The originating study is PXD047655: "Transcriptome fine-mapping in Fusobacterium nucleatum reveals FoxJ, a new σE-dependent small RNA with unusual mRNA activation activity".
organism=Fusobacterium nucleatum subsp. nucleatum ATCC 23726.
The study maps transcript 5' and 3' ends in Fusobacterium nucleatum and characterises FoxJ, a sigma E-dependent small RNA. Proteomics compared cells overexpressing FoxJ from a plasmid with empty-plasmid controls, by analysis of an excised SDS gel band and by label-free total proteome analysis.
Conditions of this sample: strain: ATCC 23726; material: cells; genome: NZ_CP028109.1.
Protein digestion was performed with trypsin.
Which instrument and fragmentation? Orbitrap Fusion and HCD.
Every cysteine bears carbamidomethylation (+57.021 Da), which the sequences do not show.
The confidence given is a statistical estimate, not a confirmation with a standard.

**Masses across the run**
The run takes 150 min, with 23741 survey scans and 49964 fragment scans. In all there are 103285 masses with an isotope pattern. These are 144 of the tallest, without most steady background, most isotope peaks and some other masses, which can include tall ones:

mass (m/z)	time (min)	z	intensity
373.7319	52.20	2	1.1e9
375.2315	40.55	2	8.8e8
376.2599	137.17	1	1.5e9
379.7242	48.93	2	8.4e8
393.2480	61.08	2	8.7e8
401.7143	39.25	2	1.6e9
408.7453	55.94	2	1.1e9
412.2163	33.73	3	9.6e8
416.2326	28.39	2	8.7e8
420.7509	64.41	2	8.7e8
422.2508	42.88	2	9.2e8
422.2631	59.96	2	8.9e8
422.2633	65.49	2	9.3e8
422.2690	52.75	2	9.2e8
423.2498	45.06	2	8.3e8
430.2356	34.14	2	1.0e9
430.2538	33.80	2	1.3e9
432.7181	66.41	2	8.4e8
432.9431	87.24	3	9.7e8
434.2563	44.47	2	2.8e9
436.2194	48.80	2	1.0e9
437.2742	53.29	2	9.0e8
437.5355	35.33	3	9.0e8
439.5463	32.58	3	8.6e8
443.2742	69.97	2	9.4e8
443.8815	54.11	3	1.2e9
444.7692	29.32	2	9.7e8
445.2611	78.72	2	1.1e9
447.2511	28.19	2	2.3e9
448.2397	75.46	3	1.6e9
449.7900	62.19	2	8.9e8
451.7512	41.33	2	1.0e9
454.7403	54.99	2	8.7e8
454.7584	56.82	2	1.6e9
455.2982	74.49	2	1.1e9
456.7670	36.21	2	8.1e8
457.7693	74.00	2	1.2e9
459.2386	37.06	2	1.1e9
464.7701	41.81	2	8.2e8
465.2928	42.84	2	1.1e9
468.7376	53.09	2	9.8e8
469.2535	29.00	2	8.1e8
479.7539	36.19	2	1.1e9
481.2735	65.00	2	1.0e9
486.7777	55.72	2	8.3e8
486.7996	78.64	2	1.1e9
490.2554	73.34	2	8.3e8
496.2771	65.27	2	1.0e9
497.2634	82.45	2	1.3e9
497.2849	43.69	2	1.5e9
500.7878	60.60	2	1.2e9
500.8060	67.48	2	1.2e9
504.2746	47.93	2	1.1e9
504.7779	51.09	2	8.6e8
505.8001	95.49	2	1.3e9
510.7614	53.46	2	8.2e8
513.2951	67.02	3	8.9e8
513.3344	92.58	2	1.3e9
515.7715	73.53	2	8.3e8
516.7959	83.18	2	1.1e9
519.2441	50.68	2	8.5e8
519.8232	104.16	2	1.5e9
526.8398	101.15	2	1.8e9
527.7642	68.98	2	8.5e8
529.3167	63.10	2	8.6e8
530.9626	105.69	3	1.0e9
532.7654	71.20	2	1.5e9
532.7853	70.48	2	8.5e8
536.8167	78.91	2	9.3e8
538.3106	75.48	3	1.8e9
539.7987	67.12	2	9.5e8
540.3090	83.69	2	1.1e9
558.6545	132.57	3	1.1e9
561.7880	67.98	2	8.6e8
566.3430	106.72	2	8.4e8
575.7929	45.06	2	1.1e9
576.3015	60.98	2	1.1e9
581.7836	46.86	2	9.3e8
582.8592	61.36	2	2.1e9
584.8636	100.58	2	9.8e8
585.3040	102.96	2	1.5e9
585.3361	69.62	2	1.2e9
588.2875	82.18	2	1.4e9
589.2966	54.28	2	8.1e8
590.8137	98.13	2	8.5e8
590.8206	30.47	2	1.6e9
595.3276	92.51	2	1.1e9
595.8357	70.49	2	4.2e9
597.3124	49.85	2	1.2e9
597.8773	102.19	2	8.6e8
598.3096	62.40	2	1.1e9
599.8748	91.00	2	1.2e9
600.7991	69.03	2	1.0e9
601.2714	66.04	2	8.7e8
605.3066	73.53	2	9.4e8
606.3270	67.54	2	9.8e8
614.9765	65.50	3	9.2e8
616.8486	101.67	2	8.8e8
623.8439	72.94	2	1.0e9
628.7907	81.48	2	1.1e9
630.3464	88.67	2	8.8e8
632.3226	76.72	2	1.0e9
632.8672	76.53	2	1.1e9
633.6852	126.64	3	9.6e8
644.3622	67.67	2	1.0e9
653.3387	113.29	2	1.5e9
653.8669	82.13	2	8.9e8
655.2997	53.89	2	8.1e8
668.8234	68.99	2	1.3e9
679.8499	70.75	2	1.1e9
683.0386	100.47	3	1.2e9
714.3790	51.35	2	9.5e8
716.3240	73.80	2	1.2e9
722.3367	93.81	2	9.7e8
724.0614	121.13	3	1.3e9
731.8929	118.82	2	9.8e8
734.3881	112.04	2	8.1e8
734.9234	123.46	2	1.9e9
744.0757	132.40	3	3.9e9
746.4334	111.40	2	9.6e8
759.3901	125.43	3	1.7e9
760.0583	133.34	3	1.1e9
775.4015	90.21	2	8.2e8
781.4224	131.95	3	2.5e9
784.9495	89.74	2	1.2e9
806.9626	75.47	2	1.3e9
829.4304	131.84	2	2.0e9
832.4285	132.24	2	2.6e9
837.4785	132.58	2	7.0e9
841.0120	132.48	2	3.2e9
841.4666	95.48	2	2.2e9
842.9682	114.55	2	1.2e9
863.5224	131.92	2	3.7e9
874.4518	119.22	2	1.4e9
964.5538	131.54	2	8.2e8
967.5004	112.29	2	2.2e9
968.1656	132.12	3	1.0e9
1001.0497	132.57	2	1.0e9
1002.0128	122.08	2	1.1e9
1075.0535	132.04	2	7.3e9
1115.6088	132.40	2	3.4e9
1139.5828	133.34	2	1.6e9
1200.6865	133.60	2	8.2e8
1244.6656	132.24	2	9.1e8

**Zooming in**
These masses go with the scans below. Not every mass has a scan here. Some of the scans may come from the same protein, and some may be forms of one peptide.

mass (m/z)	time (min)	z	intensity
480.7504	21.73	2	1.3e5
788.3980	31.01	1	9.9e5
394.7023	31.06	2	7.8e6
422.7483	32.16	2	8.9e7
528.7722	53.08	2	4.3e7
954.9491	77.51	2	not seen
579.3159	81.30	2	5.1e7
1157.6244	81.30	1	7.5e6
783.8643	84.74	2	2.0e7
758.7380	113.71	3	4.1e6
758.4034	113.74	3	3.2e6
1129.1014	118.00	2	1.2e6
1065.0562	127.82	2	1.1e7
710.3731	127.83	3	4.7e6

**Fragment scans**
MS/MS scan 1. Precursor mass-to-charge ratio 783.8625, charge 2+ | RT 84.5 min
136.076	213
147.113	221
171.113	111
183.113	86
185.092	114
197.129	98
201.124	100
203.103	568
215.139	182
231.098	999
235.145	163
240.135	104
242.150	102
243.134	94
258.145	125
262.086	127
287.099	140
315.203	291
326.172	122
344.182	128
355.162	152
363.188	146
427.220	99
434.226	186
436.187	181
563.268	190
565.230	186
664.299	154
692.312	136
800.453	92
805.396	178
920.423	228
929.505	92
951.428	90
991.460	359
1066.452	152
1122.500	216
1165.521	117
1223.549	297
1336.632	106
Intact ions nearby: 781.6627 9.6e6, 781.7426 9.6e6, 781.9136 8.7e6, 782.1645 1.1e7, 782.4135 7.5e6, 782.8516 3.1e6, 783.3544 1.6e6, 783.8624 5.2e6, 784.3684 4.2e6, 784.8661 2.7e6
Leading candidate: TEITMADLEEASEK
ID confidence: confident, 99%
Next best: none found
From: ATP-dependent zinc metalloprotease FtsH (hflB, D5RDE4)
Peak identities: 147.113 y(1) | 363.188 y(3) | 434.226 y(4) | 563.268 y(5) | 692.312 y(6) | 805.396 y(7) | 920.423 y(8) | 991.460 y(9) | 1122.500 y(10) | 1223.549 y(11) | 1336.632 y(12) | 231.098 b(2) | 344.182 b(3) | 258.145 y(2)-H2O | 326.172 b(3)-H2O | 427.220 b(4)-H2O | 203.103 a(2) | 197.129 int(IT-H2O) | 215.139 int(IT) | 243.134 int(EI)

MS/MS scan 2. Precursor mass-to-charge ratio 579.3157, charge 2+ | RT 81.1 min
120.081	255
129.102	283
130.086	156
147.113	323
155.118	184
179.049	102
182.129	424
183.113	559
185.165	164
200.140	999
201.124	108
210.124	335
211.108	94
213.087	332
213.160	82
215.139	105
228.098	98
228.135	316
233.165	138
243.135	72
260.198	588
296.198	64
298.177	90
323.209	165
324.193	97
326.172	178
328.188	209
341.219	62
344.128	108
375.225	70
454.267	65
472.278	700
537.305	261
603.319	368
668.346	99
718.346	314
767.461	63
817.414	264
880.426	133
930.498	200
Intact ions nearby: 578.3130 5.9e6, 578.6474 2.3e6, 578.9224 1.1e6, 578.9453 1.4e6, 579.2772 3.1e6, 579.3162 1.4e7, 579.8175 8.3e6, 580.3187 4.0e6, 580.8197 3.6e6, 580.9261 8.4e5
Leading candidate: QVIVDMPDIK
ID confidence: confident, 99%
Next best: none found
From: ATP-dependent zinc metalloprotease FtsH (hflB, D5RDE4)
Peak identities: 147.113 y(1) | 260.198 y(2) | 375.225 y(3) | 472.278 y(4) | 603.319 y(5) | 718.346 y(6) | 817.414 y(7) | 930.498 y(8) | 228.135 b(2) | 341.219 b(3) | 129.102 y(1)-H2O | 130.086 y(1)-NH3 | 454.267 y(4)-H2O | 210.124 b(2)-H2O | 211.108 b(2)-NH3 | 323.209 b(3)-H2O | 324.193 b(3)-NH3 | 537.305 b(5)-H2O | 668.346 b(6)-H2O | 880.426 b(8)-H2O | 200.140 a(2) | 185.165 int(VI-CO) | 213.087 int(PD) | 213.160 int(VI) | 326.172 int(PDI) | 328.188 int(IVD) | 344.128 int(DMP)

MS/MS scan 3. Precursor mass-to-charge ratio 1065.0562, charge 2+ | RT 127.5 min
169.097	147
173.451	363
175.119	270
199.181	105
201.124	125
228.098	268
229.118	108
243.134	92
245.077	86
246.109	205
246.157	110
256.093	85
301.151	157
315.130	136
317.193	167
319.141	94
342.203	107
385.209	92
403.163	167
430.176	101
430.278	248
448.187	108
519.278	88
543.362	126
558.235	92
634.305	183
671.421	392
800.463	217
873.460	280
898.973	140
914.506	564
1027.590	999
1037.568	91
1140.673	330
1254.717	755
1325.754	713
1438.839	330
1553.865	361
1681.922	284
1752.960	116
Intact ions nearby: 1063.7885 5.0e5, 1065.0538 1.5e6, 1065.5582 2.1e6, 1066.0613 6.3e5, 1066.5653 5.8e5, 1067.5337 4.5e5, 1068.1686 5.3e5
Leading candidate: TSGMAGADLANILNEGAILAAR
ID confidence: confident, 99%
Next best: none found
From: ATP-dependent zinc metalloprotease FtsH (hflB, D5RDE4)
Peak identities: 175.119 y(1) | 246.157 y(2) | 317.193 y(3) | 430.278 y(4) | 543.362 y(5) | 671.421 y(7) | 800.463 y(8) | 914.506 y(9) | 1027.590 y(10) | 1140.673 y(11) | 1254.717 y(12) | 1325.754 y(13) | 1438.839 y(14) | 1553.865 y(15) | 1681.922 y(17) | 1752.960 y(18) | 246.109 b(3) | 448.187 b(5) | 228.098 b(3)-H2O | 430.176 b(5)-H2O | 558.235 b(7)-H2O | 201.124 int(DL-CO) | 229.118 int(DL) | 315.130 int(AGAD)

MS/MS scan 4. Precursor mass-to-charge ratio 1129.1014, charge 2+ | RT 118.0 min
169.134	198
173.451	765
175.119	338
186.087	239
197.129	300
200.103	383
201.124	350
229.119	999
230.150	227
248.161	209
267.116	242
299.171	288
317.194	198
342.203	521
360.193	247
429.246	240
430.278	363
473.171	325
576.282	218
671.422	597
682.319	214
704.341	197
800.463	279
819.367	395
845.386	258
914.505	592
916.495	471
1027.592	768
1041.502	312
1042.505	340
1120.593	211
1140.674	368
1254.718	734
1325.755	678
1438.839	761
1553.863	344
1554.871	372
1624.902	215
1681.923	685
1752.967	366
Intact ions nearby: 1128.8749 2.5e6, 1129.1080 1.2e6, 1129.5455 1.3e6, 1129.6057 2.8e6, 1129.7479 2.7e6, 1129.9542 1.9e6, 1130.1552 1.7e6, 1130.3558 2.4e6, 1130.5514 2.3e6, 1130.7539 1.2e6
Compared with scan 3, the neutral mass is about 128.09 Da heavier. The peaks in common include that scan's y(10), y(11), y(12), y(13), y(14), y(15), y(17) and y(18). Shifted by that mass: that scan's b(5) to 576.282 (b(6) here).
Leading candidate: KTSGMAGADLANILNEGAILAAR
ID confidence: probable, 95%
Next best: none found
From: ATP-dependent zinc metalloprotease FtsH (hflB, D5RDE4)
Peak identities: 175.119 y(1) | 317.194 y(3) | 430.278 y(4) | 671.422 y(7) | 800.463 y(8) | 914.505 y(9) | 1027.592 y(10) | 1140.674 y(11) | 1254.718 y(12) | 1325.755 y(13) | 1438.839 y(14) | 1553.863 y(15) | 1624.902 y(16) | 1681.923 y(17) | 1752.967 y(18) | 230.150 b(2) | 576.282 b(6) | 704.341 b(8) | 819.367 b(9) | 299.171 b(3)-H2O | 1120.593 p-NH3 2+ | 186.087 int(AN) | 200.103 int(AGA) | 201.124 int(DL-CO) | 229.119 int(DL) | 1554.871 y(15) isotope

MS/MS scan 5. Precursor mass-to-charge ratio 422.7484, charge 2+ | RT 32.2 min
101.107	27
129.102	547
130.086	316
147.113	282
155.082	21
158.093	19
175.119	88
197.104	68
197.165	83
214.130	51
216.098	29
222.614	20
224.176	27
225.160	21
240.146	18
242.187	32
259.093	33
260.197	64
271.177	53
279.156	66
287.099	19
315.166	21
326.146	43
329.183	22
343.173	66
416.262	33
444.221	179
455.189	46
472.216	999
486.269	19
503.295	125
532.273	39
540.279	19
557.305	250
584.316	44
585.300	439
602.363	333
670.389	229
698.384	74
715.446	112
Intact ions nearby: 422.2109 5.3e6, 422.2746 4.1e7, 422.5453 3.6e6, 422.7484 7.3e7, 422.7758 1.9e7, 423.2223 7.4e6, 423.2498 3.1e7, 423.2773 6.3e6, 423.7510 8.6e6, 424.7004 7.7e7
Leading candidate: GREEILK
ID confidence: confident, 98%
Next best: none found
From: ATP-dependent zinc metalloprotease FtsH (hflB, D5RDE4)
Peak identities: 147.113 y(1) | 260.197 y(2) | 214.130 b(2) | 343.173 b(3) | 472.216 b(4) | 585.300 b(5) | 698.384 b(6) | 129.102 y(1)-H2O | 130.086 y(1)-NH3 | 197.104 b(2)-NH3 | 326.146 b(3)-NH3 | 455.189 b(4)-NH3 | 444.221 a(4) | 557.305 a(5) | 670.389 a(6) | 259.093 int(EE) | 101.107 imm. K
Further peaks fit a co-eluting peptide: KIVSGAIR (2+), giving 175.119 y(1) | 242.187 b(2) | 416.262 y(4) | 503.295 y(5) | 602.363 y(6) | 715.446 y(7)

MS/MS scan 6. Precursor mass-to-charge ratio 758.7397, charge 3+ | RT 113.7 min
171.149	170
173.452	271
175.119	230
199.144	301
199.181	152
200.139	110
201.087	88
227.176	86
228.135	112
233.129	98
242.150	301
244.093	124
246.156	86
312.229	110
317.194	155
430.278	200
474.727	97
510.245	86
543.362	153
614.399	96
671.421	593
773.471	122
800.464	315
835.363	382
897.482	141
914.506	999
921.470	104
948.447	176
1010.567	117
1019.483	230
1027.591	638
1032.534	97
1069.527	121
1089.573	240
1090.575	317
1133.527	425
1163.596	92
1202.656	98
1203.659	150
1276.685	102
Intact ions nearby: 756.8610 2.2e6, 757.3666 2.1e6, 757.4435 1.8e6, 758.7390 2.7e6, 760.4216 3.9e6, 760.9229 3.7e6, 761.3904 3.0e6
Leading candidate: KTSGM[+15.9949]AGADLANILNEGAILAAR isolated at M+1
ID confidence: confident, 99%
Next best: none found
From: ATP-dependent zinc metalloprotease FtsH (hflB, D5RDE4)
Peak identities: 175.119 y(1) | 246.156 y(2) | 317.194 y(3) | 430.278 y(4) | 543.362 y(5) | 614.399 y(6) | 671.421 y(7) | 800.464 y(8) | 914.506 y(9) | 1027.591 y(10) | 835.363 b(9) | 948.447 b(10) | 474.727 b(10) 2+ | 1019.483 b(11) | 510.245 b(11) 2+ | 1133.527 b(12) | 897.482 y(9)-NH3 | 1010.567 y(10)-NH3 | 1069.527 b(12)-CH4SO | 199.181 int(IL-CO) | 200.139 int(NI-CO) | 227.176 int(IL) | 228.135 int(NI) | 242.150 int(GAI) | 244.093 int(NE)

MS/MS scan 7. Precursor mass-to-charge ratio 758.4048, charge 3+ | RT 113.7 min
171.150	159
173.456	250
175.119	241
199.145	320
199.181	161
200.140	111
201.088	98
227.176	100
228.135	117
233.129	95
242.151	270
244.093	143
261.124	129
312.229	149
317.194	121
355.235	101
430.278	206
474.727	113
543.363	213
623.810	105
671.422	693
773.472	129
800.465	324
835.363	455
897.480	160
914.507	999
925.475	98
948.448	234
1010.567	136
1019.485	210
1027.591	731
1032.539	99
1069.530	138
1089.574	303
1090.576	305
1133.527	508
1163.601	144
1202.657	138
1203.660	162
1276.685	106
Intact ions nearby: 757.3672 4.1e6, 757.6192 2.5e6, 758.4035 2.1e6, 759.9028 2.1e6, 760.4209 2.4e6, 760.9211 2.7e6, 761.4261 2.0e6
Against scan 4, the neutral mass is about 16.00 Da heavier. Recurring here: scan 4's y(1), y(3), y(4), y(7), y(8), y(9) and y(10). Shifted by that mass: scan 4's b(9) to 835.363.
Leading candidate: KTSGM[+15.9949]AGADLANILNEGAILAAR
ID confidence: confident, 99%
Next best: none found
From: ATP-dependent zinc metalloprotease FtsH (hflB, D5RDE4)
Peak identities: 175.119 y(1) | 317.194 y(3) | 430.278 y(4) | 543.363 y(5) | 671.422 y(7) | 800.465 y(8) | 914.507 y(9) | 1027.591 y(10) | 261.124 b(5) 2+ | 835.363 b(9) | 948.448 b(10) | 474.727 b(10) 2+ | 1019.485 b(11) | 1133.527 b(12) | 623.810 b(13) 2+ | 897.480 y(9)-NH3 | 1010.567 y(10)-NH3 | 1069.530 b(12)-CH4SO | 199.181 int(IL-CO) | 200.140 int(NI-CO) | 227.176 int(IL) | 228.135 int(NI) | 242.151 int(GAI) | 244.093 int(NE) | 355.235 int(GAIL)

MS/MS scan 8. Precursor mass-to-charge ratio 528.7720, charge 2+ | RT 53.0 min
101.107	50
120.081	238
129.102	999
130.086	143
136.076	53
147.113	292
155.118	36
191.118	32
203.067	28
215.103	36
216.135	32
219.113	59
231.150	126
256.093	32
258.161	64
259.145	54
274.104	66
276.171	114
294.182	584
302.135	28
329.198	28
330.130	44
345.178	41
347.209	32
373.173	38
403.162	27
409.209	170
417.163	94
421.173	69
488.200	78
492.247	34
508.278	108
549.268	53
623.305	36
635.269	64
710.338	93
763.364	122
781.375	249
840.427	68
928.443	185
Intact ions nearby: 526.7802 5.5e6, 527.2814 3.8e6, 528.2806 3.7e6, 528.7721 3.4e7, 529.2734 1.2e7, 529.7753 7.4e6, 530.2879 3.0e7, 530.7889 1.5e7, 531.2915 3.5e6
Leading candidate: KFASDVDFK
ID confidence: confident, 99%
Next best: none found
From: ATP-dependent zinc metalloprotease FtsH (hflB, D5RDE4)
Peak identities: 147.113 y(1) | 294.182 y(2) | 409.209 y(3) | 508.278 y(4) | 623.305 y(5) | 710.338 y(6) | 781.375 y(7) | 928.443 y(8) | 276.171 b(2) | 347.209 b(3) | 549.268 b(5) | 763.364 b(7) | 129.102 y(1)-H2O | 130.086 y(1)-NH3 | 258.161 b(2)-H2O | 259.145 b(2)-NH3 | 329.198 b(3)-H2O | 101.107 a(1) | 191.118 int(FA-CO) | 203.067 int(SD) | 215.103 int(DV) | 219.113 int(FA) | 256.093 int(ASD-H2O) | 274.104 int(ASD) | 302.135 int(SDV) | 330.130 int(DVD) | 373.173 int(ASDV) | 417.163 int(SDVD) | 421.173 int(FASD) | 120.081 imm. F

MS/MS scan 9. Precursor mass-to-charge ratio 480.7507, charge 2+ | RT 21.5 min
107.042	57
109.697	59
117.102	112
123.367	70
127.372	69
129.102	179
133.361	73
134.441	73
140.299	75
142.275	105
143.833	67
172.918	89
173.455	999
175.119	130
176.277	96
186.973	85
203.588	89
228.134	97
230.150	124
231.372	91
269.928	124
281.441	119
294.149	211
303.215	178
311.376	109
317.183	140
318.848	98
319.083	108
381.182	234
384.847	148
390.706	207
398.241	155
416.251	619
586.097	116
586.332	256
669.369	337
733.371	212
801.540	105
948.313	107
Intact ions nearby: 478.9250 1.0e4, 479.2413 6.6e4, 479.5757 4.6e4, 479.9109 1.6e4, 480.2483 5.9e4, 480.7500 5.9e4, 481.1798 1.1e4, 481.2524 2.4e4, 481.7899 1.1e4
Leading candidate: VQM[+15.9949]GPEKR
ID confidence: possible, 60%
Next best: VQM[+15.9949]GPERK, unlikely, 5%; other, unlikely, 35%
From: ATP-dependent zinc metalloprotease FtsH (hflB, D5RDE4), if the peptide is right
Peak identities (top candidate): 175.119 y(1) | 303.215 y(2) | 586.332 y(5) | 733.371 y(6) | 228.134 b(2) | 669.369 y(6)-CH4SO

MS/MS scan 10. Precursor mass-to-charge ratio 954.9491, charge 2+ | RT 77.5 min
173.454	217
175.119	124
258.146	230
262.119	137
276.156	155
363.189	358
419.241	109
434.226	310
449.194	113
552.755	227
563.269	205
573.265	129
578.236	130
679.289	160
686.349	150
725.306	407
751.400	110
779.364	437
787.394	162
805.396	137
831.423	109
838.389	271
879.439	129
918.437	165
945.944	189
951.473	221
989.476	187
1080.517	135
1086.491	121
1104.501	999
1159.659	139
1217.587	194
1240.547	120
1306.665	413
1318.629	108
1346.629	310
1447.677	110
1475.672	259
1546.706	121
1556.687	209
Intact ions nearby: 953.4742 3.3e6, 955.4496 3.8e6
Relative to scan 1, the neutral mass is about 342.17 Da heavier. Shared peaks include scan 1's y(3), y(4), y(5) and y(7). Shifted by that mass: scan 1's b(2) to 573.265 (b(5) here), b(3) to 686.349 (b(6) here).
Leading candidate: EGRTEITMADLEEASEK
ID confidence: confident, 99%
Next best: none found
From: ATP-dependent zinc metalloprotease FtsH (hflB, D5RDE4)
Peak identities: 276.156 y(2) | 363.189 y(3) | 434.226 y(4) | 563.269 y(5) | 805.396 y(7) | 573.265 b(5) | 686.349 b(6) | 787.394 b(7) | 918.437 b(8) | 989.476 b(9) | 1104.501 b(10) | 552.755 b(10) 2+ | 1217.587 b(11) | 1346.629 b(12) | 1475.672 b(13) | 1546.706 b(14) | 258.146 y(2)-H2O | 1318.629 y(12)-H2O | 1447.677 y(13)-H2O | 1086.491 b(10)-H2O | 945.944 p-H2O 2+

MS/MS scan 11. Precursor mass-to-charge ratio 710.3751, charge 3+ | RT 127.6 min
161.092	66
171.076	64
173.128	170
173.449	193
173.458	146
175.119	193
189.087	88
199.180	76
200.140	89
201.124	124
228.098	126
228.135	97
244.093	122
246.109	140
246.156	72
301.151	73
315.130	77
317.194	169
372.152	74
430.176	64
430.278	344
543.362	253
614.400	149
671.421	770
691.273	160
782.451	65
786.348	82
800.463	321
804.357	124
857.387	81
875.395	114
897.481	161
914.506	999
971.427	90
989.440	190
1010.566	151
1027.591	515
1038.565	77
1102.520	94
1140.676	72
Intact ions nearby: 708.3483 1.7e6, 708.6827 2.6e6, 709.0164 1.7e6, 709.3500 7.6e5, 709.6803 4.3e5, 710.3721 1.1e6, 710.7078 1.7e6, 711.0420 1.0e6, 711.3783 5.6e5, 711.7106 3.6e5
The same neutral mass as scan 3, in a different charge state and at about the same time. Shared peaks include scan 3's y(3), y(4), y(5), y(7), y(8), y(9), y(10) and y(11).
Leading candidate: TSGMAGADLANILNEGAILAAR
ID confidence: confident, 99%
Next best: none found
From: ATP-dependent zinc metalloprotease FtsH (hflB, D5RDE4)
Peak identities: 175.119 y(1) | 246.156 y(2) | 317.194 y(3) | 430.278 y(4) | 543.362 y(5) | 614.400 y(6) | 671.421 y(7) | 800.463 y(8) | 914.506 y(9) | 1027.591 y(10) | 1140.676 y(11) | 189.087 b(2) | 246.109 b(3) | 691.273 b(8) | 804.357 b(9) | 875.395 b(10) | 989.440 b(11) | 1102.520 b(12) | 782.451 y(8)-H2O | 897.481 y(9)-NH3 | 1010.566 y(10)-NH3 | 171.076 b(2)-H2O | 228.098 b(3)-H2O | 430.176 b(5)-H2O | 786.348 b(9)-H2O | 857.387 b(10)-H2O | 971.427 b(11)-H2O | 161.092 a(2) | 200.140 int(NI-CO) | 228.135 int(NI) | 244.093 int(NE) | 315.130 int(AGAD) | 372.152 int(NEGA)

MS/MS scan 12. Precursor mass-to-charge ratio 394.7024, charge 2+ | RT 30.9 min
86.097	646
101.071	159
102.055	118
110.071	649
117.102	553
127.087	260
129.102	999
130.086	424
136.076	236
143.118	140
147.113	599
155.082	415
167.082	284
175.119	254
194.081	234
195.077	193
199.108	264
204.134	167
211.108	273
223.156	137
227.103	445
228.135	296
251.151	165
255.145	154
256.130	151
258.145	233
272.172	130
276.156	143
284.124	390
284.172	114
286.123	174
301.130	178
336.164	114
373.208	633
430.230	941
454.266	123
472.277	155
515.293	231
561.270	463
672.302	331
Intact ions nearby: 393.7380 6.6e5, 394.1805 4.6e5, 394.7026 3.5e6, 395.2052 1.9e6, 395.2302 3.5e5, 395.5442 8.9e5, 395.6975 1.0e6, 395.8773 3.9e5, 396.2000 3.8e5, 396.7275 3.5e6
Leading candidate: VQMGPEK
ID confidence: confident, 99%
Next best: none found
From: ATP-dependent zinc metalloprotease FtsH (hflB, D5RDE4)
Peak identities: 147.113 y(1) | 276.156 y(2) | 373.208 y(3) | 430.230 y(4) | 561.270 y(5) | 228.135 b(2) | 129.102 y(1)-H2O | 130.086 y(1)-NH3 | 258.145 y(2)-H2O | 672.302 y(6)-NH3 | 336.164 y(6)-H2O 2+ | 211.108 b(2)-NH3 | 284.124 int(GPE) | 286.123 int(MGP) | 101.071 imm. Q | 102.055 imm. E

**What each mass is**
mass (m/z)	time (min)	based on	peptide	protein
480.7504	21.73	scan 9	VQM[+15.9949]GPEKR (uncertain)	hflB, if the peptide is right
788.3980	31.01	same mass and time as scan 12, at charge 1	VQMGPEK	hflB
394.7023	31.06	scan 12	VQMGPEK	hflB
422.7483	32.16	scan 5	GREEILK	hflB
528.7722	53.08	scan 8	KFASDVDFK	hflB
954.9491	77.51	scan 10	EGRTEITMADLEEASEK	hflB
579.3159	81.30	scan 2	QVIVDMPDIK	hflB
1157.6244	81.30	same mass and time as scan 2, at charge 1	QVIVDMPDIK	hflB
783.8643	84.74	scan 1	TEITMADLEEASEK	hflB
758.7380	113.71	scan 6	KTSGM[+15.9949]AGADLANILNEGAILAAR isolated at M+1	hflB
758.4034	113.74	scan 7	KTSGM[+15.9949]AGADLANILNEGAILAAR	hflB
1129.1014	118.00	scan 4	KTSGMAGADLANILNEGAILAAR	hflB
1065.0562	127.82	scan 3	TSGMAGADLANILNEGAILAAR	hflB
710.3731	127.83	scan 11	TSGMAGADLANILNEGAILAAR	hflB

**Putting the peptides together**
- Scans 1, 2, 3, 4, 5, 6, 7, 8, 10, 11 and 12: 8 peptides of ATP-dependent zinc metalloprotease FtsH (hflB, D5RDE4). These scans cover residues 436-452, 459-467 and 472-518 of its 713 residues. Scan 9 may belong here too.